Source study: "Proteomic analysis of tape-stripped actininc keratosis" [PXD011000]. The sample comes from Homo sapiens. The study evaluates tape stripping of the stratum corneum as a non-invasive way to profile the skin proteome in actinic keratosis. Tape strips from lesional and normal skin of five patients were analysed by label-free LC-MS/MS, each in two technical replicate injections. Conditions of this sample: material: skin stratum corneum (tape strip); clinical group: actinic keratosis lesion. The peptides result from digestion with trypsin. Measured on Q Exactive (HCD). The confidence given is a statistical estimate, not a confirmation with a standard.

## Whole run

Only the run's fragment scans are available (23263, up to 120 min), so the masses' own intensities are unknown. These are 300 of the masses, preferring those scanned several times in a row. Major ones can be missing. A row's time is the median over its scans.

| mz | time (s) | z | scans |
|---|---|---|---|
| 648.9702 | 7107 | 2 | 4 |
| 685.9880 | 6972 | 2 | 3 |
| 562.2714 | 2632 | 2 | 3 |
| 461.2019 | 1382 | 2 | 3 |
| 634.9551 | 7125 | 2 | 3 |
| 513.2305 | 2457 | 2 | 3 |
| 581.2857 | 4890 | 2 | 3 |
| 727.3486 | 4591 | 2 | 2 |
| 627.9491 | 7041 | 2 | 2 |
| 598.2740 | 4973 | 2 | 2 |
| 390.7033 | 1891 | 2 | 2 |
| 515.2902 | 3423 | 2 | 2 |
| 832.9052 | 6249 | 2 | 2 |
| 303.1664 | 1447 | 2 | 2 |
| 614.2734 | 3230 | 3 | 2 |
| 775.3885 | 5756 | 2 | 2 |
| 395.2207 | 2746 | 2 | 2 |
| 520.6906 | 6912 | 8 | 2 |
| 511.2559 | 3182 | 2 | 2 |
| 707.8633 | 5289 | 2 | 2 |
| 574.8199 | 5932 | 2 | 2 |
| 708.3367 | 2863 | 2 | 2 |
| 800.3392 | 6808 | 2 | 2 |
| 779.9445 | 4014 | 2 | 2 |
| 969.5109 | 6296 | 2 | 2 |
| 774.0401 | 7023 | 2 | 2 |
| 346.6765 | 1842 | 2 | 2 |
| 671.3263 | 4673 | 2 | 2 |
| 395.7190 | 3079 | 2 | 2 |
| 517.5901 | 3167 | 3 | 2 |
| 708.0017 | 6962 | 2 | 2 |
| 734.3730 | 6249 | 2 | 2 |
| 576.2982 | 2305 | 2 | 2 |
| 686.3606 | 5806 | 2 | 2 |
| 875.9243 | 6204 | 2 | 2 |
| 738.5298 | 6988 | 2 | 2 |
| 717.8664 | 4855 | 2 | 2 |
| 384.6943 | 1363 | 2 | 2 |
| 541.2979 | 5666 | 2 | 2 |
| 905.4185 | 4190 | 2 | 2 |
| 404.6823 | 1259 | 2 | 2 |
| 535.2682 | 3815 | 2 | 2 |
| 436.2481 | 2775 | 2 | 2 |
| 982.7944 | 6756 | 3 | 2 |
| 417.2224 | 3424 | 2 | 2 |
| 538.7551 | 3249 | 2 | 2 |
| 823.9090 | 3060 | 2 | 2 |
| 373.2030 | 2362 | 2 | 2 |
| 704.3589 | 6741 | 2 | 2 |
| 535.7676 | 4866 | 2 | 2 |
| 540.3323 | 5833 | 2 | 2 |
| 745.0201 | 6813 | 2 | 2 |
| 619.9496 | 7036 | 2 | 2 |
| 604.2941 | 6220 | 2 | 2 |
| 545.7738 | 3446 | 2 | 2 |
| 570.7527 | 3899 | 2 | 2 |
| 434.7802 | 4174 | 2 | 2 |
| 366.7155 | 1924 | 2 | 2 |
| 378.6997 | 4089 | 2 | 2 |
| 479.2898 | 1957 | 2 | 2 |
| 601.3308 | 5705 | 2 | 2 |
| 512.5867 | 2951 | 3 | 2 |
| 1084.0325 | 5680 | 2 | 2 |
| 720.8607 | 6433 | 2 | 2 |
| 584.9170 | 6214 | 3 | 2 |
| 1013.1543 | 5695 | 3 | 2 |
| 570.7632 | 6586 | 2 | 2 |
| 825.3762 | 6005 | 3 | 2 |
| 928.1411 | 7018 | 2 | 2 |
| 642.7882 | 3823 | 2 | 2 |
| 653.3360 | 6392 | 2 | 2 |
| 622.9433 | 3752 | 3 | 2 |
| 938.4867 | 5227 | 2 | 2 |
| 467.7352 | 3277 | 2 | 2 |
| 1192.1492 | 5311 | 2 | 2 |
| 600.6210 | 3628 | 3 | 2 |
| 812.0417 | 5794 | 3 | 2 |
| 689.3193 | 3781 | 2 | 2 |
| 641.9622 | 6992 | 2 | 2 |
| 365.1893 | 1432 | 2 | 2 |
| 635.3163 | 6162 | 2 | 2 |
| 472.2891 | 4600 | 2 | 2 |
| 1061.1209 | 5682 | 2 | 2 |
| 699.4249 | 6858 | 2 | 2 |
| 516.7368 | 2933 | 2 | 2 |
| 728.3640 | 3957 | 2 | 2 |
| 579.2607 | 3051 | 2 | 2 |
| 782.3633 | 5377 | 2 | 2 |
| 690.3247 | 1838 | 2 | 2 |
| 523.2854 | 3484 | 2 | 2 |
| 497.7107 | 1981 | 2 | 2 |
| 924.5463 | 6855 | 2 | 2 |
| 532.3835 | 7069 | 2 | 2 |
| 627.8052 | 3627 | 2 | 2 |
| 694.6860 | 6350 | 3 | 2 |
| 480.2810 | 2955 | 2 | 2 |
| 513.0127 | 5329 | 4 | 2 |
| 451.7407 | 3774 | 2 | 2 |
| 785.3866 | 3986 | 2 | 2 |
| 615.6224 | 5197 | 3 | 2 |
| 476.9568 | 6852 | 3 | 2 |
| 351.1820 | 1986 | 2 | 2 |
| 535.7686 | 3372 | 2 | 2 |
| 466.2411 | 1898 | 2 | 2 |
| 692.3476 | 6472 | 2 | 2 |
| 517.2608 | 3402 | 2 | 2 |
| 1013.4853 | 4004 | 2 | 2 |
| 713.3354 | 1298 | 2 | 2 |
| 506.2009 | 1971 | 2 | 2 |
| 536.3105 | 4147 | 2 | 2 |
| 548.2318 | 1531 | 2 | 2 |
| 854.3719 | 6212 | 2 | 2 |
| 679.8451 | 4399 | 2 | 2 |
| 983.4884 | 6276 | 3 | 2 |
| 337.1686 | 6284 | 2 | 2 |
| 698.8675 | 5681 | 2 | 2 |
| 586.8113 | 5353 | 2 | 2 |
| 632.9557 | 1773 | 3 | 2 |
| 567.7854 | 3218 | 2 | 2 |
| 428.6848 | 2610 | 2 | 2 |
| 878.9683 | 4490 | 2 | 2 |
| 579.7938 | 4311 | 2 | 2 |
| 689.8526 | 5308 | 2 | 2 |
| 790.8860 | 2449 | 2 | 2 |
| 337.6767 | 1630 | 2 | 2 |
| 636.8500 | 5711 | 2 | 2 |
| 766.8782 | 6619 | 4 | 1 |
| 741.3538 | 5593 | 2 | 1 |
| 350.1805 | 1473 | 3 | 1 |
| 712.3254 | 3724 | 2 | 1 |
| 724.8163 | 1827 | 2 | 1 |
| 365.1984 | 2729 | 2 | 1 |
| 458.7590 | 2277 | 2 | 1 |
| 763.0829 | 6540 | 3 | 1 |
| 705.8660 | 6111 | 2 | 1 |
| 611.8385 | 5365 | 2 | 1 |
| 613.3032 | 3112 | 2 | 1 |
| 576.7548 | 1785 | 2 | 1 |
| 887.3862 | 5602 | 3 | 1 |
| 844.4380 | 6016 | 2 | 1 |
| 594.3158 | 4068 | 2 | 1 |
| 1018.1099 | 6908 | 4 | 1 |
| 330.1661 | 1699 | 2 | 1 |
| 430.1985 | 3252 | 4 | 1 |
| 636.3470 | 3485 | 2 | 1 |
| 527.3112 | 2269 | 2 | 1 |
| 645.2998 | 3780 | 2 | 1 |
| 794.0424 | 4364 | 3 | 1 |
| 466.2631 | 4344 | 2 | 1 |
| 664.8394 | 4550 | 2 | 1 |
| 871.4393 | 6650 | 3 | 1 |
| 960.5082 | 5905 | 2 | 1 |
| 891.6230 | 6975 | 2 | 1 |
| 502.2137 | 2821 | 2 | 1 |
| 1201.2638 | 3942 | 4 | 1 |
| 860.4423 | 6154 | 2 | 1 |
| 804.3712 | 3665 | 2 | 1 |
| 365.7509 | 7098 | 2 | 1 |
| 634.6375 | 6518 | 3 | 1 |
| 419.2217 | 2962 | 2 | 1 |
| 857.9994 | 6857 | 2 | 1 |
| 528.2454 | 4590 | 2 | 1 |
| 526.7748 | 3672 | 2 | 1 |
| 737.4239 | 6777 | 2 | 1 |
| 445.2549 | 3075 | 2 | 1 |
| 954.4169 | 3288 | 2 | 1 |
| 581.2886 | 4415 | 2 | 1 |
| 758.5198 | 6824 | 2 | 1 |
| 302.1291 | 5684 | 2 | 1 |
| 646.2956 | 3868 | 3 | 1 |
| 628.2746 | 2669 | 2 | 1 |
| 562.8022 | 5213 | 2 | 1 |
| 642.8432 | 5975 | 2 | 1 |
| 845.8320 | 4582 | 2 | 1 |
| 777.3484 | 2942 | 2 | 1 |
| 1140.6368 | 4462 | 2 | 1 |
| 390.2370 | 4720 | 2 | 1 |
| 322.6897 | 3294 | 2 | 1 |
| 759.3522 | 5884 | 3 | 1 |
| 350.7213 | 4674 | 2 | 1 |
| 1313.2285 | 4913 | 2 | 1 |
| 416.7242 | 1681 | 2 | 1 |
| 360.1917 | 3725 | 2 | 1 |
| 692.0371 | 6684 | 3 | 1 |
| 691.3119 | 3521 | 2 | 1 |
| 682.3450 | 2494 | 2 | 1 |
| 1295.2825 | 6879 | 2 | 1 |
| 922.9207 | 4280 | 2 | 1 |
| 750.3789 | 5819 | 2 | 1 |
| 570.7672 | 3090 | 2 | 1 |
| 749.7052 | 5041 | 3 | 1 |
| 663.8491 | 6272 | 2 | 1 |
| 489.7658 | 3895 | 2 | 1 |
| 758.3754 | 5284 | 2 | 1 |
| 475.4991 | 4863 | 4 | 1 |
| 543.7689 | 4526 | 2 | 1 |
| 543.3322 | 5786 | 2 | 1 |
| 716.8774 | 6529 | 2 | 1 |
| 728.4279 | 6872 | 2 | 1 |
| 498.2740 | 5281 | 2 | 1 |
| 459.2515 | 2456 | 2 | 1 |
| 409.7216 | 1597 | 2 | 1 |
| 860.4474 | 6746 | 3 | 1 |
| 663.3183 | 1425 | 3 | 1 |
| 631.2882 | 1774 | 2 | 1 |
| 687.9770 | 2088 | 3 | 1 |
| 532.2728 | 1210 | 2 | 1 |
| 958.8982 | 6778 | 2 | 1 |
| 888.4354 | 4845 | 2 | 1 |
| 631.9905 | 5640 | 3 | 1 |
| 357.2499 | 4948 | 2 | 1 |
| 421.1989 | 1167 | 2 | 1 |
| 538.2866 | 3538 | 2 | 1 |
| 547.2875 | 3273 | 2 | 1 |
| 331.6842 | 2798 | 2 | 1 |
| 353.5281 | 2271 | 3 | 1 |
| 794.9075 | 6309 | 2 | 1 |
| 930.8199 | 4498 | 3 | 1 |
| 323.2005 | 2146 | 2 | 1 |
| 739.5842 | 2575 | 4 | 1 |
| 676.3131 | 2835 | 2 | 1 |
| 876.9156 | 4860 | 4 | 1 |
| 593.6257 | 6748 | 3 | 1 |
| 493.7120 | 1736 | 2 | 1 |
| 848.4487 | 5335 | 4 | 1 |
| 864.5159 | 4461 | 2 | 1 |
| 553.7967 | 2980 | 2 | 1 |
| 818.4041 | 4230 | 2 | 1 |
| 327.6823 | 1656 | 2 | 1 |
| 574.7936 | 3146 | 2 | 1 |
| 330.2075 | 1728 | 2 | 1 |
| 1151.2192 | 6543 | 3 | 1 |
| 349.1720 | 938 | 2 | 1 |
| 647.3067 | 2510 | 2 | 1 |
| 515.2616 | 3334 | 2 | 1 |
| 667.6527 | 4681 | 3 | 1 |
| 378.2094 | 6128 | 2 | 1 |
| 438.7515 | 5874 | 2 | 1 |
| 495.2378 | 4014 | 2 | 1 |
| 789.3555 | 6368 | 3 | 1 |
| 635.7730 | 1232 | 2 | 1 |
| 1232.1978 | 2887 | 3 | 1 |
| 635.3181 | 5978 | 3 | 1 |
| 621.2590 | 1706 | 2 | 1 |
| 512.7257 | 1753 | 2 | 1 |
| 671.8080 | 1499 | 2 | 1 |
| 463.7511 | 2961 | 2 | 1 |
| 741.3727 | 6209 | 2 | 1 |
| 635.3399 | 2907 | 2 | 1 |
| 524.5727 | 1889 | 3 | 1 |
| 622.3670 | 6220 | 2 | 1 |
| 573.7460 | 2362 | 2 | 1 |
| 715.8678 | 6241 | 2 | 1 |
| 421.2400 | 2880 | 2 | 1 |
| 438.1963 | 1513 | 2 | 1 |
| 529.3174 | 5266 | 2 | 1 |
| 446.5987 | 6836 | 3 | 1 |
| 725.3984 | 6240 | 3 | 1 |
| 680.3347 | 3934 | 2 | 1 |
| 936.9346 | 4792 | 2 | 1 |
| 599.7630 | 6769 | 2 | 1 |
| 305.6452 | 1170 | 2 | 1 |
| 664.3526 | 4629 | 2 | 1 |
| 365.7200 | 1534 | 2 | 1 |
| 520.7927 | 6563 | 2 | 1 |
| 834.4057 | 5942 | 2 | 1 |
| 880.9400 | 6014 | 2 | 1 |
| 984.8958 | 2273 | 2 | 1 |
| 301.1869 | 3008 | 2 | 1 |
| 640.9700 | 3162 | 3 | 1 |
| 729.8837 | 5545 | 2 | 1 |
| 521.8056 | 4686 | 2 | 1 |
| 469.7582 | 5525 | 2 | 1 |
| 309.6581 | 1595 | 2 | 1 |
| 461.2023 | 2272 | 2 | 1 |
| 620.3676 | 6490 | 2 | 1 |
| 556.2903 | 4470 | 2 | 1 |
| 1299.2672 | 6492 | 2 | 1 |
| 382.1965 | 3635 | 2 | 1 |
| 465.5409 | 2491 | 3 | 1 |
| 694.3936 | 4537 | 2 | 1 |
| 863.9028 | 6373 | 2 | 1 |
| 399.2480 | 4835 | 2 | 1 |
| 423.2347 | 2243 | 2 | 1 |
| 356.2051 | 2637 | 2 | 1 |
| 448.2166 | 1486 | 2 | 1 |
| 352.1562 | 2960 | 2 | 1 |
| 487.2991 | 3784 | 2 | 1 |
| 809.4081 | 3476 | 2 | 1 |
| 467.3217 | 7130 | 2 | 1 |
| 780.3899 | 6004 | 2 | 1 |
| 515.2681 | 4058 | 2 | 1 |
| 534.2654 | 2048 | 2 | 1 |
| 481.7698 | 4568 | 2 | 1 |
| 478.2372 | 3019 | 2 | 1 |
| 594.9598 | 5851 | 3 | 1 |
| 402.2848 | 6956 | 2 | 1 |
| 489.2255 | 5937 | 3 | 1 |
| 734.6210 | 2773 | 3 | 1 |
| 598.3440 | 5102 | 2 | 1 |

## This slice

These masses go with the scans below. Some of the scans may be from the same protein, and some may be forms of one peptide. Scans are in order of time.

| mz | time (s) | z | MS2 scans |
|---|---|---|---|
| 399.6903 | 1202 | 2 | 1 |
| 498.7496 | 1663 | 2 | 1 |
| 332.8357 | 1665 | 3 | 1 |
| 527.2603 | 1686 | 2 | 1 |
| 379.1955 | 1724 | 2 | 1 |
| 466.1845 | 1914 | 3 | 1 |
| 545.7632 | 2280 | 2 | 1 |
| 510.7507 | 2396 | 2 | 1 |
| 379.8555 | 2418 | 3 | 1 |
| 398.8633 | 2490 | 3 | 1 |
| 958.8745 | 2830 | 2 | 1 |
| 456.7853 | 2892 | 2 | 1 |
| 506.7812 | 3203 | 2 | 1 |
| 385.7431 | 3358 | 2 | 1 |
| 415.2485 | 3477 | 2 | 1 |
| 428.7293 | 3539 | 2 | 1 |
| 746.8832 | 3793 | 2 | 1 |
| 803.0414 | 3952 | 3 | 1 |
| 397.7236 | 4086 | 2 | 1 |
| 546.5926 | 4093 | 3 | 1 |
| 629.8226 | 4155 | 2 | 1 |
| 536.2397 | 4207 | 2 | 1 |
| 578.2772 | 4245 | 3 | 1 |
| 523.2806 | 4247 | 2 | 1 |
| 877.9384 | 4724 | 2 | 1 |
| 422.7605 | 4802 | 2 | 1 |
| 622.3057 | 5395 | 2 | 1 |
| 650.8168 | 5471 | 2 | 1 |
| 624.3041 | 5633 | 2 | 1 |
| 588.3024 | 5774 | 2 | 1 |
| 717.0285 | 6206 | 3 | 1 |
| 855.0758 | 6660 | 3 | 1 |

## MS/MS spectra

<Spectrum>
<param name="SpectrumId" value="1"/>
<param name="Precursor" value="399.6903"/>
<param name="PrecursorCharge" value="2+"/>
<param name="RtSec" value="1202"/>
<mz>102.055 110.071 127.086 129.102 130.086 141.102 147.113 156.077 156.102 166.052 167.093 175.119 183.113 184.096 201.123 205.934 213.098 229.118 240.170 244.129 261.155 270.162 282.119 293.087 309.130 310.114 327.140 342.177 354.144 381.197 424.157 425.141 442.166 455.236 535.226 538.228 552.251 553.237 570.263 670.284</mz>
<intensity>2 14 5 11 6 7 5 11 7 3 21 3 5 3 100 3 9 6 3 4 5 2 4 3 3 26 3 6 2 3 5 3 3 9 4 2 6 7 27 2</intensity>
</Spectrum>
Best hit: DLGHNDK
Estimated probability: 80%
Alternatives: DLGHDNK (5%)
The peaks leave doubt about the order of one residue pair.
From: Transducin-like enhancer protein 3 (TLE3, Q04726), if the peptide is right
Peak labels for the leading candidate: 147.113 is y1 | 570.263 is y5 | 342.177 is y6^2 | 229.118 is b2 | 129.102 is y1-18 | 130.086 is y1-17 | 244.129 is y2-18 | 552.251 is y5-18 | 553.237 is y5-17 | 201.123 is a2 | 309.130 is int. GHN | 424.157 is int. GHND | 110.071 is imm. H

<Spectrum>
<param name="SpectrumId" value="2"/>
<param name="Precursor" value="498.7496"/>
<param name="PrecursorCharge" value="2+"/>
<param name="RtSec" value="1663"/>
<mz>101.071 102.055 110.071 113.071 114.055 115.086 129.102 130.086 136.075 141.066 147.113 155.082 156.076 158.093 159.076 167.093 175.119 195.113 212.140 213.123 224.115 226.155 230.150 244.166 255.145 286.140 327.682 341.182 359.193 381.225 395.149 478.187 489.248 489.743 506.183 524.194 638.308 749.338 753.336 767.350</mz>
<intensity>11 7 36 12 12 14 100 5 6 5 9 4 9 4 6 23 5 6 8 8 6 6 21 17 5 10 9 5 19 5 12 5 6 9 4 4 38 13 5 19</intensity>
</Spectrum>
Best hit: TKEPC(+57.02)HPK
Estimated probability: 99%
From: Cornifin-A (SPRR1A, P35321) (or a close relative)
Peak labels: 147.113 is y1 | 244.166 is y2 | 381.225 is y3 | 638.308 is y5 | 767.350 is y6 | 230.150 is b2 | 359.193 is b3 | 753.336 is b6 | 129.102 is y1-18 | 130.086 is y1-17 | 226.155 is y2-18 | 749.338 is y6-18 | 212.140 is b2-18 | 213.123 is b2-17 | 341.182 is b3-18 | 489.743 is prec-18^2 | 395.149 is int. PC(+57.02)H | 524.194 is int. EPC(+57.02)H | 102.055 is imm. E | 110.071 is imm. H

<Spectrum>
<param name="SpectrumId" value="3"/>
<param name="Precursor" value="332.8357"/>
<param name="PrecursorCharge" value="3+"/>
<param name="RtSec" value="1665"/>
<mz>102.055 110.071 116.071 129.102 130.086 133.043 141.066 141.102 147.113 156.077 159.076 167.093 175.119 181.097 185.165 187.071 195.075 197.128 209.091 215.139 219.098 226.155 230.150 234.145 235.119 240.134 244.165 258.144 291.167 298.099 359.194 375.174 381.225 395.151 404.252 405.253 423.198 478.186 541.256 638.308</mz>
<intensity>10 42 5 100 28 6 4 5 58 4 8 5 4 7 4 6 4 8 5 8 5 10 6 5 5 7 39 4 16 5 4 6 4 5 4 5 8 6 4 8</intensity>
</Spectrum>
Same neutral mass as scan 2, at another charge and at about the same time. Shared peaks include scan 2's b2, b3, y1, y2, y3 and y5.
Best hit: TKEPC(+57.02)HPK
Estimated probability: 99%
From: Cornifin-A (SPRR1A, P35321) (or a close relative)
Peak labels: 147.113 is y1 | 244.165 is y2 | 381.225 is y3 | 541.256 is y4 | 638.308 is y5 | 230.150 is b2 | 359.194 is b3 | 129.102 is y1-18 | 130.086 is y1-17 | 226.155 is y2-18 | 375.174 is y6-18^2 | 235.119 is int. HP | 240.134 is int. KE-18 | 258.144 is int. KE | 298.099 is int. C(+57.02)H | 395.151 is int. PC(+57.02)H | 102.055 is imm. E | 110.071 is imm. H | 133.043 is imm. C(cam)

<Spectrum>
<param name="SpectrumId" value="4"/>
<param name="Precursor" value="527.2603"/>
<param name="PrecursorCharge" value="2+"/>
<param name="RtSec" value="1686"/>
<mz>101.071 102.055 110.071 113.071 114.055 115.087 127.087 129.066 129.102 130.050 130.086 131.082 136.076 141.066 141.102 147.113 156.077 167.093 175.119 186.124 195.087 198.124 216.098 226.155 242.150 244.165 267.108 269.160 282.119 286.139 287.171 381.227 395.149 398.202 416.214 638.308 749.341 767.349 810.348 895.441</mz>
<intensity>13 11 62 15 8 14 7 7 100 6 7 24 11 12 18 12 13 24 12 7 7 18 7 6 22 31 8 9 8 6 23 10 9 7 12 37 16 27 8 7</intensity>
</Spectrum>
Against scan 3, the neutral mass is about 57.02 Da heavier. Recurring here: scan 3's y1, y2, y3 and y5. Shifted by that mass: scan 3's b2 to 287.171, b3 to 416.214.
Best hit: (+57.02)-TKEPC(+57.02)HPK
Estimated probability: 80%
From: Cornifin-A (SPRR1A, P35321) (or a close relative), if the peptide is right
Peak labels: 147.113 is y1 | 244.165 is y2 | 381.227 is y3 | 638.308 is y5 | 767.349 is y6 | 895.441 is y7 | 287.171 is b2 | 416.214 is b3 | 129.102 is y1-18 | 130.086 is y1-17 | 226.155 is y2-18 | 749.341 is y6-18 | 269.160 is b2-18 | 398.202 is b3-18 | 131.082 is a1 | 395.149 is int. PC(+57.02)H | 102.055 is imm. E | 110.071 is imm. H

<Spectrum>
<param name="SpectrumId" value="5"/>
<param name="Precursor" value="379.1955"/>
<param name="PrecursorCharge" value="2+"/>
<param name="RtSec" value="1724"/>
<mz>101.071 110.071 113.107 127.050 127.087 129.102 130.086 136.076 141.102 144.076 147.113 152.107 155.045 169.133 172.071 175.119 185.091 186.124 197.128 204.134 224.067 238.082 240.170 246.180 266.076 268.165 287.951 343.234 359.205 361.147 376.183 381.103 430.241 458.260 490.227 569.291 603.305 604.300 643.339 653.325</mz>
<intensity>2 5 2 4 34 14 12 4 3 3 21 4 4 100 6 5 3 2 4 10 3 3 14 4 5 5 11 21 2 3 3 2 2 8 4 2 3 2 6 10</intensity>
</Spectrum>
Best hit: NGQDPVK
Estimated probability: 99%
From: Elafin (PI3, P19957)
Peak labels: 147.113 is y1 | 246.180 is y2 | 343.234 is y3 | 458.260 is y4 | 643.339 is y6 | 172.071 is b2 | 129.102 is y1-18 | 130.086 is y1-17 | 569.291 is y5-17 | 155.045 is b2-17 | 144.076 is a2 | 101.071 is imm. Q

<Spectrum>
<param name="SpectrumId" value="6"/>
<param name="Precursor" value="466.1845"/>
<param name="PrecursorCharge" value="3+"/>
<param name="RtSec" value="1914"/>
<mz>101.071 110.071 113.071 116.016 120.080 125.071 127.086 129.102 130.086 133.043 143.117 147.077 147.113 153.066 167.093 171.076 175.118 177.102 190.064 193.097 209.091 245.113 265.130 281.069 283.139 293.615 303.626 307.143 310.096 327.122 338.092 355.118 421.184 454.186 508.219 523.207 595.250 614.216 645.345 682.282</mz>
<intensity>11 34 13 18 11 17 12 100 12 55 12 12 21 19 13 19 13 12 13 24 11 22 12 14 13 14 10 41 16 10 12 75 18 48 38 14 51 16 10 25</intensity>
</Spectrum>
Best hit: (+57.02)-C(+57.02)HVC(+57.02)TSSSNC(+57.02)K
Estimated probability: 45%
Alternatives: C(+57.02)H(+57.02)VC(+57.02)TSSSNC(+57.02)K (30%)
Same sequence; the site is what is uncertain.
From: Lymphocyte antigen 6D (LY6D, Q14210), if the peptide is right
Peak labels for the leading candidate: 147.113 is y1 | 307.143 is y2 | 421.184 is y3 | 508.219 is y4 | 595.250 is y5 | 682.282 is y6 | 355.118 is b2 | 454.186 is b3 | 614.216 is b4 | 129.102 is y1-18 | 130.086 is y1-17 | 190.064 is a1 | 327.122 is a2 | 110.071 is imm. H | 133.043 is imm. C(cam)

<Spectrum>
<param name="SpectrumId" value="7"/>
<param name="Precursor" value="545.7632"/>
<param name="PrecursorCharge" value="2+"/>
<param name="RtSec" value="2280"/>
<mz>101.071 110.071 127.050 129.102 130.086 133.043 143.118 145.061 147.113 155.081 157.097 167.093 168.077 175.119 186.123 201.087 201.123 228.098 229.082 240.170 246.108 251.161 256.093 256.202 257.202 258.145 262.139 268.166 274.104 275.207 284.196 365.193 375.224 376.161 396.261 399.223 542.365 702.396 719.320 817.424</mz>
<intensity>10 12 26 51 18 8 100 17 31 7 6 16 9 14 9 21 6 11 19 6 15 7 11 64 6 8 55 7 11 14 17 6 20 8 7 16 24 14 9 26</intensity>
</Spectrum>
Best hit: (+57.02)-DTDC(+57.02)PGIKK
Estimated probability: 70%
From: Elafin (PI3, P19957), if the peptide is right
Peak labels: 147.113 is y1 | 275.207 is y2 | 542.365 is y5 | 702.396 is y6 | 817.424 is y7 | 274.104 is b2 | 129.102 is y1-18 | 130.086 is y1-17 | 256.093 is b2-18 | 145.061 is a1 | 246.108 is a2 | 268.166 is int. PGI | 396.261 is int. PGIK | 133.043 is imm. C(cam)

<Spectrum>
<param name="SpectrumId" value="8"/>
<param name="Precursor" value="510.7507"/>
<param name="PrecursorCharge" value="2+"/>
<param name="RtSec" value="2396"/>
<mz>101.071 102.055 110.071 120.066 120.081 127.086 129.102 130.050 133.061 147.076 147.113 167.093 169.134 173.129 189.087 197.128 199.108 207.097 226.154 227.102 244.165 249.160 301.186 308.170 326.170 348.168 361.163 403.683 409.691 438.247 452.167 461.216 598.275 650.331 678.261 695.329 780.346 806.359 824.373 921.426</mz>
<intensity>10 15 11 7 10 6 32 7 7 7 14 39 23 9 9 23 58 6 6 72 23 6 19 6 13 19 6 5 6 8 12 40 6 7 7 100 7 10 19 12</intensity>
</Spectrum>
Best hit: VPEPC(+57.02)H(+57.02)PK
Estimated probability: 75%
From: Cornifin-A (SPRR1A, P35321) (or a close relative), if the peptide is right
Peak labels: 147.113 is y1 | 244.165 is y2 | 438.247 is y3 | 598.275 is y4 | 695.329 is y5 | 348.168 is y5^2 | 824.373 is y6 | 921.426 is y7 | 461.216 is y7^2 | 197.128 is b2 | 326.170 is b3 | 129.102 is y1-18 | 226.154 is y2-18 | 806.359 is y6-18 | 403.683 is y6-18^2 | 169.134 is a2 | 199.108 is int. PE-28 | 227.102 is int. PE | 678.261 is int. PEPC(+57.02)H(+57.02) | 102.055 is imm. E | 110.071 is imm. H

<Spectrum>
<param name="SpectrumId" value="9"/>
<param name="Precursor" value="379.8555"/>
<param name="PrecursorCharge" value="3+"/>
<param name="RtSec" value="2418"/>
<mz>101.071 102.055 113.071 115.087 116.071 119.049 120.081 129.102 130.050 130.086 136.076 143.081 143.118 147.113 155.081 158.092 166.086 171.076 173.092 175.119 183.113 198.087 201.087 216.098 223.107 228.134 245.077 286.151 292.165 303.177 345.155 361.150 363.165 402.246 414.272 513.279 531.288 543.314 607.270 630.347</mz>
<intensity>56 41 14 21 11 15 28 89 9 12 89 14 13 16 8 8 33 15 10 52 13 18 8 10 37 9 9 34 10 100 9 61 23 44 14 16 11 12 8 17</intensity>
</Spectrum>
Best hit: YKAEDEVQR
Estimated probability: 98%
From: Heat shock 70 kDa protein 1A (HSPA1A, P0DMV8) (or a close relative)
Peak labels: 175.119 is y1 | 303.177 is y2 | 402.246 is y3 | 531.288 is y4 | 292.165 is b2 | 607.270 is b5 | 158.092 is y1-17 | 286.151 is y2-17 | 513.279 is y4-18 | 101.071 is imm. Q | 102.055 is imm. E | 136.076 is imm. Y

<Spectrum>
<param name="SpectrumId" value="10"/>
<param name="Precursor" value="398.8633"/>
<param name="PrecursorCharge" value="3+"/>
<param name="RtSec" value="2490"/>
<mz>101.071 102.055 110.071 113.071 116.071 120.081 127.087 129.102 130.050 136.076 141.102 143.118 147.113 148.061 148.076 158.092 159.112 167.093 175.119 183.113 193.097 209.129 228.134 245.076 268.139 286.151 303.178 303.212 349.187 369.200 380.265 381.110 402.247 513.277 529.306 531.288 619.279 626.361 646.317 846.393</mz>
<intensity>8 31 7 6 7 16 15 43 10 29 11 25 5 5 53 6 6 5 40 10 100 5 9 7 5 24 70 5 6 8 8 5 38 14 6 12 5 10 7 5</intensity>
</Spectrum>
Relative to scan 9, this peptide measures about 57.02 Da heavier. Shared peaks include that scan's y1, y2, y3 and y4. Moved by the same mass: that scan's b2 to 349.187.
Best hit: (+57.02)-YKAEDEVQR
Estimated probability: 75%
From: Heat shock 70 kDa protein 1A (HSPA1A, P0DMV8) (or a close relative), if the peptide is right
Peak labels: 175.119 is y1 | 303.178 is y2 | 402.247 is y3 | 531.288 is y4 | 646.317 is y5 | 846.393 is y7 | 349.187 is b2 | 158.092 is y1-17 | 286.151 is y2-17 | 513.277 is y4-18 | 193.097 is a1 | 228.134 is int. VQ | 245.076 is int. ED | 101.071 is imm. Q | 102.055 is imm. E | 136.076 is imm. Y

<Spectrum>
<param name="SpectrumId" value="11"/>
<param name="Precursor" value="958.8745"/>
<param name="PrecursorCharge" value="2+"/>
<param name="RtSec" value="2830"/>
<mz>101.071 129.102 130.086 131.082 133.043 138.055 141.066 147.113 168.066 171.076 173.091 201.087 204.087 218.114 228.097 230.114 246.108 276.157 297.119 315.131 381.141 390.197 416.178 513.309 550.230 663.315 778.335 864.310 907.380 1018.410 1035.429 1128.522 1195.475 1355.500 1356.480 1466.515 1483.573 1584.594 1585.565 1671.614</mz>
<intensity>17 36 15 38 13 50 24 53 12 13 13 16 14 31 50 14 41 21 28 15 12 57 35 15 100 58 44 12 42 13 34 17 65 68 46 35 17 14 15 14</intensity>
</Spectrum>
Best hit: GTSSTQC(+57.02)C(+57.02)QEDLC(+57.02)NEK
Estimated probability: 99%
From: Lymphocyte antigen 6D (LY6D, Q14210)
Peak labels: 147.113 is y1 | 276.157 is y2 | 390.197 is y3 | 550.230 is y4 | 663.315 is y5 | 778.335 is y6 | 907.380 is y7 | 1035.429 is y8 | 1195.475 is y9 | 1355.500 is y10 | 1483.573 is y11 | 1584.594 is y12 | 1671.614 is y13 | 246.108 is b3 | 129.102 is y1-18 | 130.086 is y1-17 | 1018.410 is y8-17 | 1466.515 is y11-17 | 141.066 is b2-18 | 228.097 is b3-18 | 315.131 is b4-18 | 416.178 is b5-18 | 864.310 is b8-18 | 131.082 is a2 | 218.114 is a3 | 230.114 is int. TQ | 101.071 is imm. Q | 133.043 is imm. C(cam)

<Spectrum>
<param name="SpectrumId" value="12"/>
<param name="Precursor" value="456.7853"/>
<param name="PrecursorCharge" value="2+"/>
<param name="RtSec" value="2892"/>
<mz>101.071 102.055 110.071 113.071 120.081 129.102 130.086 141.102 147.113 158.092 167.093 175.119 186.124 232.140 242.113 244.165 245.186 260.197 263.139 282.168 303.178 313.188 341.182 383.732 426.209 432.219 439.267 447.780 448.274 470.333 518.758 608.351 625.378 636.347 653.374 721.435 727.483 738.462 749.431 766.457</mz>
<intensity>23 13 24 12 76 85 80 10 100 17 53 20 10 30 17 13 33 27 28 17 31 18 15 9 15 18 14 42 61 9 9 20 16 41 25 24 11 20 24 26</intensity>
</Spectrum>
Best hit: (+57.02)-QTRPILK
Estimated probability: 65%
From: Keratin, type I cytoskeletal 16 (KRT16, P08779) (or a close relative), if the peptide is right
Peak labels: 147.113 is y1 | 260.197 is y2 | 470.333 is y4 | 727.483 is y6 | 653.374 is b5 | 766.457 is b6 | 383.732 is b6^2 | 129.102 is y1-18 | 130.086 is y1-17 | 426.209 is b3-17 | 636.347 is b5-17 | 749.431 is b6-17 | 158.092 is a1 | 625.378 is a5 | 738.462 is a6 | 447.780 is prec-18^2 | 448.274 is prec-17^2 | 101.071 is imm. Q

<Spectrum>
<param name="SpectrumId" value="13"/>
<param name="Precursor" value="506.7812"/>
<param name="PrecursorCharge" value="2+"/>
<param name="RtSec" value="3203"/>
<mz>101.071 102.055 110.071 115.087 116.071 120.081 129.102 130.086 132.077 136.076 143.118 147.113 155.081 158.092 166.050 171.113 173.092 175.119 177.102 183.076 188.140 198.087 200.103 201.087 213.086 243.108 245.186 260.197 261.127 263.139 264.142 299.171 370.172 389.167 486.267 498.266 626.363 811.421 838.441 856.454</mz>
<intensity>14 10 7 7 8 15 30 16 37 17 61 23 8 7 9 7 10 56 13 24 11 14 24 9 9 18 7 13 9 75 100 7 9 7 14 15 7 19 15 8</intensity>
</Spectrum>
Best hit: REVQLPDR
Estimated probability: 65%
From: Insulin-degrading enzyme (IDE, P14735), if the peptide is right
Peak labels: 175.119 is y1 | 856.454 is y7 | 626.363 is b5 | 838.441 is b7 | 158.092 is y1-17 | 370.172 is y3-17 | 498.266 is prec-17^2 | 101.071 is imm. Q | 102.055 is imm. E

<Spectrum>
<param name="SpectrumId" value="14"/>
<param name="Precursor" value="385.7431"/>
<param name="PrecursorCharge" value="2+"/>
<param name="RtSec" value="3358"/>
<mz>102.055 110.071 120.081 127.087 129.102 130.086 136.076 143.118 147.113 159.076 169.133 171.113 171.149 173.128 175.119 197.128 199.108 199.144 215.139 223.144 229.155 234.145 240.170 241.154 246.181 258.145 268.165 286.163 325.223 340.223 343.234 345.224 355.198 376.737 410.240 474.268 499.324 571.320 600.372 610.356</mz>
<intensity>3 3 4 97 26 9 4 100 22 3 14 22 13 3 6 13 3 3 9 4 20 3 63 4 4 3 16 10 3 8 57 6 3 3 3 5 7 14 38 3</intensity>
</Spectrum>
Best hit: AVTGVPVK
Estimated probability: 99%
From: Elafin (PI3, P19957)
Peak labels: 147.113 is y1 | 246.181 is y2 | 343.234 is y3 | 499.324 is y5 | 600.372 is y6 | 171.113 is b2 | 129.102 is y1-18 | 130.086 is y1-17 | 229.155 is y2-17 | 325.223 is y3-18 | 410.240 is b5-18 | 143.118 is a2 | 376.737 is prec-18^2 | 159.076 is int. TG | 169.133 is int. VP-28 | 197.128 is int. VP | 258.145 is int. VTG | 355.198 is int. TGVP

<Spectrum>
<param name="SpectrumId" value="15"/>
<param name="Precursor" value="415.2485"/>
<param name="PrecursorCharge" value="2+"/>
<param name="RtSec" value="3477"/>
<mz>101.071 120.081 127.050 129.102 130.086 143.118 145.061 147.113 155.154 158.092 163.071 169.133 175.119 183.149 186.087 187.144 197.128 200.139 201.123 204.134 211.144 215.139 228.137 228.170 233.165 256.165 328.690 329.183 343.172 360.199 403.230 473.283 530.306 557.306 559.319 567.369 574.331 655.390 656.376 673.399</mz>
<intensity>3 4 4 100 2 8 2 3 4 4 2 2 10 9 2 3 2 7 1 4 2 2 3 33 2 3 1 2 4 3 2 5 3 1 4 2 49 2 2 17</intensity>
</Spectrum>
Best hit: (+57.02)-VVTLNAR
Estimated probability: 85%
From: Sialidase-2 (NEU2, Q9Y3R4)
Peak labels: 175.119 is y1 | 360.199 is y3 | 473.283 is y4 | 574.331 is y5 | 673.399 is y6 | 256.165 is b2 | 158.092 is y1-17 | 343.172 is y3-17 | 557.306 is y5-17 | 656.376 is y6-17 | 328.690 is y6-17^2 | 129.102 is a1 | 228.170 is a2 | 186.087 is int. NA | 187.144 is int. TL-28 | 197.128 is int. TL-18 | 201.123 is int. VT | 215.139 is int. TL | 329.183 is int. TLN

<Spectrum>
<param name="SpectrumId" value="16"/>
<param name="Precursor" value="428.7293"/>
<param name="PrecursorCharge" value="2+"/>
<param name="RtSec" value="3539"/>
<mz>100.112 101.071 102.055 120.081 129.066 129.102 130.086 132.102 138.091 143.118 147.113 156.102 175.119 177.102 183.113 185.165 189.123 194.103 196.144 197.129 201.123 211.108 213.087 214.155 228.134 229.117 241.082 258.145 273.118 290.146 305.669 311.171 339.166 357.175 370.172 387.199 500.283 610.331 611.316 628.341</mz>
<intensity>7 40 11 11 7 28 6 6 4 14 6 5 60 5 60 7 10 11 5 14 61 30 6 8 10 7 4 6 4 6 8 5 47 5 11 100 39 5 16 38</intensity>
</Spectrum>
Best hit: EVQLPDR
Estimated probability: 99%
From: Insulin-degrading enzyme (IDE, P14735)
Peak labels: 175.119 is y1 | 290.146 is y2 | 387.199 is y3 | 500.283 is y4 | 628.341 is y5 | 229.117 is b2 | 357.175 is b3 | 273.118 is y2-17 | 370.172 is y3-17 | 610.331 is y5-18 | 611.316 is y5-17 | 305.669 is y5-18^2 | 211.108 is b2-18 | 339.166 is b3-18 | 102.055 is a1 | 201.123 is a2 | 213.087 is int. PD | 228.134 is int. VQ | 101.071 is imm. Q

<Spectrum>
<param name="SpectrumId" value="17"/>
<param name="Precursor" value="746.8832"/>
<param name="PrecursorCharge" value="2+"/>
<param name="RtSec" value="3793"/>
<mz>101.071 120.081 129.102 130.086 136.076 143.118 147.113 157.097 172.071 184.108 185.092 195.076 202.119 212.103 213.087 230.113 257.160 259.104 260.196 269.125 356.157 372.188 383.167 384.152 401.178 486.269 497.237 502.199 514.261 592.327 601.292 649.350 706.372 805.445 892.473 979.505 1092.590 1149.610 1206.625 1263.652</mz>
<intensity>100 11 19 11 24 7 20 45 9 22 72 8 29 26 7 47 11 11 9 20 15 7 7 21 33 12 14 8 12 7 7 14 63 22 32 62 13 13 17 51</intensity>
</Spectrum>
Best hit: no reliable match

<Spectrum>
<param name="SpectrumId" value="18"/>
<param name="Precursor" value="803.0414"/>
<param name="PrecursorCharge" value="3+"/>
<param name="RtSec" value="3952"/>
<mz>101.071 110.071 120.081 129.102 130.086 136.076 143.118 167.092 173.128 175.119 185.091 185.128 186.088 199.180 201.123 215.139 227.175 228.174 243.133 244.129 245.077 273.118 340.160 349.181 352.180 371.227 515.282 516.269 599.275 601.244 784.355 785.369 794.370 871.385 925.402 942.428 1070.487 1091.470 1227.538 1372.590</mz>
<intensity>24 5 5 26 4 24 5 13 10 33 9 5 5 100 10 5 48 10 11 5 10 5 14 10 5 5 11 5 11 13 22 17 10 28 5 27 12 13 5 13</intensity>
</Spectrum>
Best hit: LLEGEDAH(+57.02)LSSQQASGQSYSSR
Estimated probability: 10%
Alternatives: (+57.02)-LLEGEDAHLSSQQASGQSYSSR (10%); LLE(+57.02)GEDAHLSSQQASGQSYSSR (5%); LLEGE(+57.02)DAHLSSQQASGQSYSSR (5%)
Same sequence; the site is what is uncertain.
From: Keratin, type I cytoskeletal 16 (KRT16, P08779) (or a close relative), if the peptide is right
Peak labels for the leading candidate: 175.119 is y1 | 349.181 is y3 | 599.275 is y5 | 784.355 is y7 | 871.385 is y8 | 942.428 is y9 | 1070.487 is y10 | 1372.590 is y13 | 227.175 is b2 | 925.402 is y9-17 | 199.180 is a2 | 173.128 is int. LS-28 | 186.088 is int. GQ | 201.123 is int. LS | 215.139 is int. LE-28 | 243.133 is int. LE | 245.077 is int. ED | 273.118 is int. SGQ | 101.071 is imm. Q | 110.071 is imm. H | 136.076 is imm. Y

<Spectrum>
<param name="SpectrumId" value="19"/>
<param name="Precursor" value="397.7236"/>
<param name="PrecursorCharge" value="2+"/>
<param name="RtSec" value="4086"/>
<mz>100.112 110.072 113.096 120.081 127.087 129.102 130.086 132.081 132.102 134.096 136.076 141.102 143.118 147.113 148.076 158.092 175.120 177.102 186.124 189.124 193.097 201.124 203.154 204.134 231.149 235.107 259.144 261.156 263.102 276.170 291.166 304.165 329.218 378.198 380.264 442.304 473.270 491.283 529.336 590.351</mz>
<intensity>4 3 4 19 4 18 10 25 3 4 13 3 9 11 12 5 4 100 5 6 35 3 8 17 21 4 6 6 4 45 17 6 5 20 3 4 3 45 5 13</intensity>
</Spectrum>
Best hit: (+57.02)-FVLSSGK
Estimated probability: 85%
From: Calreticulin (CALR, P27797)
Peak labels: 147.113 is y1 | 204.134 is y2 | 291.166 is y3 | 378.198 is y4 | 491.283 is y5 | 590.351 is y6 | 304.165 is b2 | 129.102 is y1-18 | 130.086 is y1-17 | 186.124 is y2-18 | 473.270 is y5-18 | 177.102 is a1 | 276.170 is a2 | 201.124 is int. LS | 120.081 is imm. F

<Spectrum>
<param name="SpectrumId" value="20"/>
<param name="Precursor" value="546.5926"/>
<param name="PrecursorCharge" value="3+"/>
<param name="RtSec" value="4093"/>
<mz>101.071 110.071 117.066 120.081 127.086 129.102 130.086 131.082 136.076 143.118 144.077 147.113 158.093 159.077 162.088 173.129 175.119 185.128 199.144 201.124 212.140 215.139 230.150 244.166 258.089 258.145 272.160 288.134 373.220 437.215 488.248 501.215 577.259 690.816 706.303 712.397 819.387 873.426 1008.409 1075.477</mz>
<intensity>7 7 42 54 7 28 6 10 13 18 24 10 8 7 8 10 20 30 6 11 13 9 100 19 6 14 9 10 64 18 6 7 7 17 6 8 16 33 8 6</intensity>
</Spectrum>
Best hit: (+57.02)-SIGTFSDPC(+57.02)KDPTR
Estimated probability: 25%
From: Corneodesmosin (CDSN, Q15517), if the peptide is right
Peak labels: 175.119 is y1 | 373.220 is y3 | 488.248 is y4 | 873.426 is y7 | 437.215 is y7^2 | 1075.477 is y9 | 690.816 is y12^2 | 258.145 is b2 | 158.093 is y1-17 | 117.066 is a1 | 230.150 is a2 | 819.387 is prec^2 | 131.082 is int. GT-28 | 159.077 is int. GT | 258.089 is int. PC(+57.02) | 272.160 is int. IGT | 501.215 is int. DPC(+57.02)K | 120.081 is imm. F

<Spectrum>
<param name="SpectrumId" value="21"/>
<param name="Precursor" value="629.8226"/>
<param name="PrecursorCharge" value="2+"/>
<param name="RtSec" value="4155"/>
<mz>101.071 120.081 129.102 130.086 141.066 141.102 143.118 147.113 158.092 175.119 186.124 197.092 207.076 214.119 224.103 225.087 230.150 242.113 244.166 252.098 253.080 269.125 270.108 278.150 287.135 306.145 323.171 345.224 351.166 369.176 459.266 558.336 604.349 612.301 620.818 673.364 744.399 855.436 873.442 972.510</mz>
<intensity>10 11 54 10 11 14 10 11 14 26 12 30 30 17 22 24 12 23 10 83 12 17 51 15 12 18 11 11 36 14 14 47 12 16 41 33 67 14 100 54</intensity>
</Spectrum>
Best hit: (+57.02)-QTVEADVNGLR
Estimated probability: 55%
From: Keratin, type I cytoskeletal 16 (KRT16, P08779) (or a close relative), if the peptide is right
Peak labels: 175.119 is y1 | 345.224 is y3 | 459.266 is y4 | 558.336 is y5 | 673.364 is y6 | 744.399 is y7 | 873.442 is y8 | 972.510 is y9 | 287.135 is b2 | 855.436 is y8-18 | 269.125 is b2-18 | 270.108 is b2-17 | 369.176 is b3-17 | 158.092 is a1 | 620.818 is prec-18^2 | 186.124 is int. VN-28 | 214.119 is int. VN | 101.071 is imm. Q

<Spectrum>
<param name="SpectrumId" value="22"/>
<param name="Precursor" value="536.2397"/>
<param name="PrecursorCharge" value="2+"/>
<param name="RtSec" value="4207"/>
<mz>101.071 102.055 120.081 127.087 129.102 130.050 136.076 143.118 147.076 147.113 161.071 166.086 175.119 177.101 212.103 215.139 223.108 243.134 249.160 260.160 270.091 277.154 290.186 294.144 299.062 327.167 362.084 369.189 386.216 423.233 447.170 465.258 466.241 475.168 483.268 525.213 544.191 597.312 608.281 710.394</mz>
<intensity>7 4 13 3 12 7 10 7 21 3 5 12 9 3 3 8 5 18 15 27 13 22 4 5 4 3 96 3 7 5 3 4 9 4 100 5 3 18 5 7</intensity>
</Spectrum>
Best hit: C(+39.99)AM(+15.99)LNPPNR
Estimated probability: 75%
From: Elafin (PI3, P19957), if the peptide is right
Peak labels: 175.119 is y1 | 386.216 is y3 | 483.268 is y4 | 597.312 is y5 | 710.394 is y6 | 362.084 is b3 | 475.168 is b4 | 369.189 is y3-17 | 465.258 is y4-18 | 466.241 is y4-17 | 525.213 is b5-64 | 447.170 is a4 | 212.103 is int. NP

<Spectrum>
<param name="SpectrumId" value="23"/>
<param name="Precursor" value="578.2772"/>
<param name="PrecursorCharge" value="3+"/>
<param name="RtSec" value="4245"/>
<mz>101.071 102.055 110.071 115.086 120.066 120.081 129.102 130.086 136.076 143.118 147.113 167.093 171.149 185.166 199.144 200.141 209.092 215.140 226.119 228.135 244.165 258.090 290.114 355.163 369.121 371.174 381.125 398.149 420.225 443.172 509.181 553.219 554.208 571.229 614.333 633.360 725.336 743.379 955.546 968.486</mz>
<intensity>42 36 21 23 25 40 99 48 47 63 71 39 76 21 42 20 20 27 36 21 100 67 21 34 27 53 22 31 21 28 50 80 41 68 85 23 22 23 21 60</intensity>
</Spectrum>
Best hit: (+57.02)-QPC(+57.02)QPPPQEPC(+57.02)IPK
Estimated probability: 65%
From: Cornifin-A (SPRR1A, P35321) (or a close relative), if the peptide is right
Peak labels: 147.113 is y1 | 244.165 is y2 | 614.333 is y5 | 743.379 is y6 | 968.486 is y8 | 443.172 is b3 | 571.229 is b4 | 129.102 is y1-18 | 130.086 is y1-17 | 553.219 is b4-18 | 554.208 is b4-17 | 355.163 is int. PQE | 371.174 is int. PC(+57.02)I | 420.225 is int. QPPP | 101.071 is imm. Q | 102.055 is imm. E

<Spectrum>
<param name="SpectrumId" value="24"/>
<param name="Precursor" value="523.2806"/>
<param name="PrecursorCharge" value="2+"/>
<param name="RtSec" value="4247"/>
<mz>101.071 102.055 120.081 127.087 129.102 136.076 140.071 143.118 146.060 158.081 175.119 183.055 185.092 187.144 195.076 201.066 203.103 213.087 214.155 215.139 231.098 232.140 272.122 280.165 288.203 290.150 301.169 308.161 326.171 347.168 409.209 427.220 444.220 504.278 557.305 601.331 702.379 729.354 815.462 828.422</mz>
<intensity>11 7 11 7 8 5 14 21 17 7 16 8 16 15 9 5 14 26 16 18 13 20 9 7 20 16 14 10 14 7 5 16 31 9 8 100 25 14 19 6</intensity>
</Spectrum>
Best hit: ETLTPSELR
Estimated probability: 99%
From: Protein S100-A14 (S100A14, Q9HCY8)
Peak labels: 175.119 is y1 | 288.203 is y2 | 504.278 is y4 | 601.331 is y5 | 301.169 is y5^2 | 702.379 is y6 | 815.462 is y7 | 231.098 is b2 | 213.087 is b2-18 | 326.171 is b3-18 | 427.220 is b4-18 | 102.055 is a1 | 203.103 is a2 | 185.092 is int. PS | 187.144 is int. TL-28 | 215.139 is int. TL

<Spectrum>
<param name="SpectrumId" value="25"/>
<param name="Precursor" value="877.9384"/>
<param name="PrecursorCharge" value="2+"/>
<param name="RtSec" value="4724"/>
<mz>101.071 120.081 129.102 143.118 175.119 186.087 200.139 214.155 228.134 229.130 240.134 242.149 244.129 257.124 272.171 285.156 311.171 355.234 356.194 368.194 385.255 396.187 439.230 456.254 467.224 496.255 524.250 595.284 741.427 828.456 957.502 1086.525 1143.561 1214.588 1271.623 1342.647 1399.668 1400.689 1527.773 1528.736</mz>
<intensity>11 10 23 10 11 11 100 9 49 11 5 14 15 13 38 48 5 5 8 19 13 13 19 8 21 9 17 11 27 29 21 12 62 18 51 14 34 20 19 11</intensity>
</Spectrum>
Best hit: (+57.02)-GLGAGAGAGEESPATSLPR
Estimated probability: 30%
From: Membrane-associated progesterone receptor component 2 (PGRMC2, O15173), if the peptide is right
Peak labels: 175.119 is y1 | 272.171 is y2 | 385.255 is y3 | 741.427 is y7 | 828.456 is y8 | 957.502 is y9 | 1143.561 is y11 | 1214.588 is y12 | 1271.623 is y13 | 1342.647 is y14 | 1399.668 is y15 | 228.134 is b2 | 285.156 is b3 | 356.194 is b4 | 200.139 is a2 | 186.087 is int. GAG | 242.149 is int. LGA | 257.124 is int. GAGA

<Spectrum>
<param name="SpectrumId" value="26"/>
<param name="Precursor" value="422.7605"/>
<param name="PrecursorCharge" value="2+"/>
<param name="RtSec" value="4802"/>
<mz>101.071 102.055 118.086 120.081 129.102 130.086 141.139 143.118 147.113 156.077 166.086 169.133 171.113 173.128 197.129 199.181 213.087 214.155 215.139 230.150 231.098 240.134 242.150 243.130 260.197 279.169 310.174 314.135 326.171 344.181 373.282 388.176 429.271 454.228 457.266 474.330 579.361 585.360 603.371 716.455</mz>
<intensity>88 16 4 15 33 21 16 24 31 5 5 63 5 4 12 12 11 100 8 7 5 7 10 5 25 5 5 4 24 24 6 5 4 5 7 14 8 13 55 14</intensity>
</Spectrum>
Best hit: (+57.02)-AIETLIK
Estimated probability: 85%
From: Protein S100-A14 (S100A14, Q9HCY8) (or a close relative)
Peak labels: 147.113 is y1 | 260.197 is y2 | 373.282 is y3 | 474.330 is y4 | 603.371 is y5 | 716.455 is y6 | 242.150 is b2 | 129.102 is y1-18 | 130.086 is y1-17 | 585.360 is y5-18 | 454.228 is b4-18 | 101.071 is a1 | 214.155 is a2 | 197.129 is int. TL-18 | 213.087 is int. ET-18 | 215.139 is int. TL | 231.098 is int. ET | 326.171 is int. IET-18 | 344.181 is int. IET | 457.266 is int. IETL | 102.055 is imm. E

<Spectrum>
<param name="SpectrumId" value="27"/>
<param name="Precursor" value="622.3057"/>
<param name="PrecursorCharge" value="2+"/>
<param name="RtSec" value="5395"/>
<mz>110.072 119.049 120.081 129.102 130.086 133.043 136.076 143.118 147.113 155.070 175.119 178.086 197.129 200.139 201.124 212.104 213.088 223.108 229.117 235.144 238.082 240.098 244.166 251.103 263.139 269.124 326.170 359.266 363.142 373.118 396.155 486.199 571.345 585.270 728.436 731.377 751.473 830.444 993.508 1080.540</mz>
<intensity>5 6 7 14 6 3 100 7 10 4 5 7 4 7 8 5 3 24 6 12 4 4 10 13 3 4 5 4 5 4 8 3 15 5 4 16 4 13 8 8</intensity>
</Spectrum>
Best hit: YSYVC(+57.02)PDLVK
Estimated probability: 99%
From: Actin-related protein 3 (ACTR3, P61158)
Peak labels: 147.113 is y1 | 359.266 is y3 | 571.345 is y5 | 731.377 is y6 | 830.444 is y7 | 993.508 is y8 | 1080.540 is y9 | 251.103 is b2 | 129.102 is y1-18 | 130.086 is y1-17 | 396.155 is b3-18 | 223.108 is a2 | 201.124 is int. DL-28 | 213.088 is int. PD | 229.117 is int. DL | 235.144 is int. YV-28 | 263.139 is int. YV | 326.170 is int. PDL | 373.118 is int. C(+57.02)PD | 486.199 is int. C(+57.02)PDL | 133.043 is imm. C(cam) | 136.076 is imm. Y

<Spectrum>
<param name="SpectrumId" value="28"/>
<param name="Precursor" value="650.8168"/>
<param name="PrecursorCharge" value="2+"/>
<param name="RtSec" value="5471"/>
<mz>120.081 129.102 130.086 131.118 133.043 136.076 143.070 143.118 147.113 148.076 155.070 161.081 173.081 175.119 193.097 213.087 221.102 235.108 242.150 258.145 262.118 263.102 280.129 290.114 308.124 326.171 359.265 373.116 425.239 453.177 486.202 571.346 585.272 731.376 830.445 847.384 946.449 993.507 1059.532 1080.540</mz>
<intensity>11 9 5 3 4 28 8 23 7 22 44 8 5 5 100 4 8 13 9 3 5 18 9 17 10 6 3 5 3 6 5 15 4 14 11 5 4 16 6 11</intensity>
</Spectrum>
Compared with scan 27, the neutral mass is about 57.02 Da heavier. Shared peaks include that scan's y1, y3, y5, y6, y7, y8 and y9. Moved by the same mass: scan 27's b2 to 308.124.
Best hit: (+57.02)-YSYVC(+57.02)PDLVK
Estimated probability: 85%
From: Actin-related protein 3 (ACTR3, P61158)
Peak labels: 147.113 is y1 | 359.265 is y3 | 571.346 is y5 | 731.376 is y6 | 830.445 is y7 | 993.507 is y8 | 1080.540 is y9 | 308.124 is b2 | 129.102 is y1-18 | 130.086 is y1-17 | 290.114 is b2-18 | 453.177 is b3-18 | 193.097 is a1 | 280.129 is a2 | 213.087 is int. PD | 326.171 is int. PDL | 373.116 is int. C(+57.02)PD | 425.239 is int. PDLV | 486.202 is int. C(+57.02)PDL | 133.043 is imm. C(cam) | 136.076 is imm. Y

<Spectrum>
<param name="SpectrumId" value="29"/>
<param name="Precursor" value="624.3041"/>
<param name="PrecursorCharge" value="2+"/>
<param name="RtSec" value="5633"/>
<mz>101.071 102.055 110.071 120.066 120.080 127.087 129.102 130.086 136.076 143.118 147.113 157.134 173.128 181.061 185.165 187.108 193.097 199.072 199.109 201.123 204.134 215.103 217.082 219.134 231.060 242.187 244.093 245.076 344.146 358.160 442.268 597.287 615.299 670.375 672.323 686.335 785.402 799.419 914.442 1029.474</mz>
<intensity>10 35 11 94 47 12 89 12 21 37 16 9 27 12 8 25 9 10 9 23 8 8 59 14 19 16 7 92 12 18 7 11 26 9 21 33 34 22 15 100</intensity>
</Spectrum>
Best hit: DELKEALDDVT
Estimated probability: 99%
From: Insulin-degrading enzyme (IDE, P14735)
Peak labels: 120.066 is y1 | 219.134 is y2 | 245.076 is b2 | 358.160 is b3 | 615.299 is b5 | 686.335 is b6 | 799.419 is b7 | 914.442 is b8 | 1029.474 is b9 | 102.055 is y1-18 | 201.123 is y2-18 | 597.287 is b5-18 | 217.082 is a2 | 187.108 is int. DV-28 | 215.103 is int. DV | 231.060 is int. DD | 242.187 is int. LK | 344.146 is int. LDD | 442.268 is int. LKEA

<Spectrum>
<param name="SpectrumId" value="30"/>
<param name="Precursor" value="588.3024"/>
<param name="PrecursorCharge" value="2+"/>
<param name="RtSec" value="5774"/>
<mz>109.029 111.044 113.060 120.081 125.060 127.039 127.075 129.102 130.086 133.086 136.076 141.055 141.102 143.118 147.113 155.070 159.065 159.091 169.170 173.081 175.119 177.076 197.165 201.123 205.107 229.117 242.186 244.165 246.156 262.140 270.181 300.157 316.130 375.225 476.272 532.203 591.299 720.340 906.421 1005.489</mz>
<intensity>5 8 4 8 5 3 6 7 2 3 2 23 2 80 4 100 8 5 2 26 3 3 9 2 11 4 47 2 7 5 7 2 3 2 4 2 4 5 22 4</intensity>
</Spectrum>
Best hit: (+57.02)-LVWEDTLDK
Estimated probability: 90%
From: a variant or close relative of Extracellular matrix protein 1 (ECM1, Q16610)
Peak labels: 147.113 is y1 | 262.140 is y2 | 375.225 is y3 | 476.272 is y4 | 591.299 is y5 | 720.340 is y6 | 906.421 is y7 | 1005.489 is y8 | 270.181 is b2 | 129.102 is y1-18 | 130.086 is y1-17 | 143.118 is a1 | 242.186 is a2 | 201.123 is int. LD-28 | 229.117 is int. LD | 316.130 is int. WE | 532.203 is int. WEDT | 159.091 is imm. W

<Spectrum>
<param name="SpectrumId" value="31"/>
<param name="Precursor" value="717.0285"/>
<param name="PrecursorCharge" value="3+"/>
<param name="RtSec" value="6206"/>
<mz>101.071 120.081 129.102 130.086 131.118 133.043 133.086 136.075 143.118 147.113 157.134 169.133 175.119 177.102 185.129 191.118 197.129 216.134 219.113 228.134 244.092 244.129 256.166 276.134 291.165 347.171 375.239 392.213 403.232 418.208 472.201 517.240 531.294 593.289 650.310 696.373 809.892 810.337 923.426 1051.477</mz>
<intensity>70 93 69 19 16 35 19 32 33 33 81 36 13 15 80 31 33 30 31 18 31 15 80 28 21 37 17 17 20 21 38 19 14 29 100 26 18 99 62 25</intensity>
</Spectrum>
Best hit: AIAFQPVGTGGVQLC(+57.02)GGGSTGSK
Estimated probability: 99%
From: Corneodesmosin (CDSN, Q15517)
Peak labels: 147.113 is y1 | 291.165 is y3 | 392.213 is y4 | 593.289 is y7 | 650.310 is y8 | 810.337 is y9 | 923.426 is y10 | 1051.477 is y11 | 809.892 is y18^2 | 185.129 is b2 | 256.166 is b3 | 403.232 is b4 | 531.294 is b5 | 129.102 is y1-18 | 130.086 is y1-17 | 216.134 is y2-18 | 517.240 is y11-18^2 | 157.134 is a2 | 375.239 is a4 | 169.133 is int. PV-28 | 191.118 is int. AF-28 | 197.129 is int. PV | 219.113 is int. AF | 228.134 is int. VQ | 276.134 is int. FQ | 347.171 is int. AFQ | 101.071 is imm. Q | 120.081 is imm. F | 133.043 is imm. C(cam)

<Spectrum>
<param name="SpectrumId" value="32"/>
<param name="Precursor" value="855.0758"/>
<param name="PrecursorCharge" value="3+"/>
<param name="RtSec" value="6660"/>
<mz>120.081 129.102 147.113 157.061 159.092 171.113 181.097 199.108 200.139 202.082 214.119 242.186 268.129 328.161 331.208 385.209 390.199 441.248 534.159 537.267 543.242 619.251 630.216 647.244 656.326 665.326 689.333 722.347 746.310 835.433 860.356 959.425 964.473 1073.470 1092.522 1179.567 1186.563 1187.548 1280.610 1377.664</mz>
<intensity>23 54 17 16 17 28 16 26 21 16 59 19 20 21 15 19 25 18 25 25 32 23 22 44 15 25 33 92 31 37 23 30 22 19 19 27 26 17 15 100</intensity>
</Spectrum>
Best hit: (+57.02)-GSDC(+57.02)GIVNVNIPTSGAEIGGAFGGEK
Estimated probability: 55%
From: Alpha-aminoadipic semialdehyde dehydrogenase (ALDH7A1, P49419), if the peptide is right
Peak labels: 147.113 is y1 | 390.199 is y4 | 537.267 is y5 | 665.326 is y7 | 722.347 is y8 | 835.433 is y9 | 964.473 is y10 | 1092.522 is y12 | 1179.567 is y13 | 1280.610 is y14 | 1377.664 is y15 | 689.333 is y15^2 | 202.082 is b2 | 534.159 is b5 | 647.244 is b6 | 746.310 is b7 | 860.356 is b8 | 959.425 is b9 | 1073.470 is b10 | 1186.563 is b11 | 129.102 is y1-18 | 619.251 is a6 | 171.113 is int. GI | 181.097 is int. PT-18 | 199.108 is int. PT | 214.119 is int. VN | 328.161 is int. NVN | 441.248 is int. NVNI | 543.242 is int. PTSGAE | 120.081 is imm. F

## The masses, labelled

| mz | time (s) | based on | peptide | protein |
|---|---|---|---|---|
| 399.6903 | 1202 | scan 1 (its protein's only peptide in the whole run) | DLGHNDK (uncertain) | TLE3, if the peptide is right (rests on one peptide) |
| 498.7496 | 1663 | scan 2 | TKEPC(+57.02)HPK | SPRR1A (or a close relative) |
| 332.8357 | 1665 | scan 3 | TKEPC(+57.02)HPK | SPRR1A (or a close relative) |
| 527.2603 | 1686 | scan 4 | (+57.02)-TKEPC(+57.02)HPK (uncertain) | SPRR1A (or a close relative), if the peptide is right |
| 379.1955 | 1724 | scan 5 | NGQDPVK | PI3 |
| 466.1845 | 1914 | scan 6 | (+57.02)-C(+57.02)HVC(+57.02)TSSSNC(+57.02)K (only a guess) | LY6D, if the peptide is right |
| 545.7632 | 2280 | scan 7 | (+57.02)-DTDC(+57.02)PGIKK (uncertain) | PI3, if the peptide is right |
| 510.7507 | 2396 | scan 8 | VPEPC(+57.02)H(+57.02)PK (uncertain) | SPRR1A (or a close relative), if the peptide is right |
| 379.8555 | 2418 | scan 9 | YKAEDEVQR | HSPA1A (or a close relative) |
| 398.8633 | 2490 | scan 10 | (+57.02)-YKAEDEVQR (uncertain) | HSPA1A (or a close relative), if the peptide is right |
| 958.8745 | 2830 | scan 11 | GTSSTQC(+57.02)C(+57.02)QEDLC(+57.02)NEK | LY6D |
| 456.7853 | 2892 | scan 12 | (+57.02)-QTRPILK (uncertain) | KRT16 (or a close relative), if the peptide is right |
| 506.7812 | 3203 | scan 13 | REVQLPDR (uncertain) | IDE, if the peptide is right |
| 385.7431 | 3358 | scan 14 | AVTGVPVK | PI3 |
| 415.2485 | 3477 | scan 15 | (+57.02)-VVTLNAR | NEU2 |
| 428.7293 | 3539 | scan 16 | EVQLPDR | IDE |
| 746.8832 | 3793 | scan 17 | not assigned | - |
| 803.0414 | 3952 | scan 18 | LLEGEDAH(+57.02)LSSQQASGQSYSSR (only a guess) | KRT16 (or a close relative), if the peptide is right |
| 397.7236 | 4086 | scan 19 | (+57.02)-FVLSSGK | CALR |
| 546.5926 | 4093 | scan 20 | (+57.02)-SIGTFSDPC(+57.02)KDPTR (only a guess) | CDSN, if the peptide is right |
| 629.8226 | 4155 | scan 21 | (+57.02)-QTVEADVNGLR (uncertain) | KRT16 (or a close relative), if the peptide is right |
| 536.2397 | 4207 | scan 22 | C(+39.99)AM(+15.99)LNPPNR (uncertain) | PI3, if the peptide is right |
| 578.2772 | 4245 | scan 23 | (+57.02)-QPC(+57.02)QPPPQEPC(+57.02)IPK (uncertain) | SPRR1A (or a close relative), if the peptide is right |
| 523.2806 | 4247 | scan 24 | ETLTPSELR | S100A14 |
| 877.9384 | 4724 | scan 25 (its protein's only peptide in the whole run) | (+57.02)-GLGAGAGAGEESPATSLPR (only a guess) | PGRMC2, if the peptide is right (rests on one peptide) |
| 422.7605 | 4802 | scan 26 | (+57.02)-AIETLIK | S100A14 (or a close relative) |
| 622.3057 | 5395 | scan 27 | YSYVC(+57.02)PDLVK | ACTR3 |
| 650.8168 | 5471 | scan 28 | (+57.02)-YSYVC(+57.02)PDLVK | ACTR3 |
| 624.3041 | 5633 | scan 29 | DELKEALDDVT | IDE |
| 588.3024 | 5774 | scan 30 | (+57.02)-LVWEDTLDK | a variant or close relative of ECM1 |
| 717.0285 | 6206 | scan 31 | AIAFQPVGTGGVQLC(+57.02)GGGSTGSK | CDSN |
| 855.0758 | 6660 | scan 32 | (+57.02)-GSDC(+57.02)GIVNVNIPTSGAEIGGAFGGEK (uncertain) | ALDH7A1, if the peptide is right |

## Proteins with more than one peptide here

- Scans 5 and 14: 2 peptides of Elafin (PI3, P19957). These scans cover residues 23-30 and 42-48 of its 117 residues. Scans 7 and 22 may belong here too.
- Scans 16 and 29: 2 peptides of Insulin-degrading enzyme (IDE, P14735). These scans cover residues 698-708 and 768-774 of its 1019 residues. Scan 13 may belong here too.
- Scans 24 and 26: 2 peptides of Protein S100-A14 (S100A14, Q9HCY8). These scans cover residues 21-27 and 39-47 of its 104 residues. 1 of the peptides could also come from a close relative.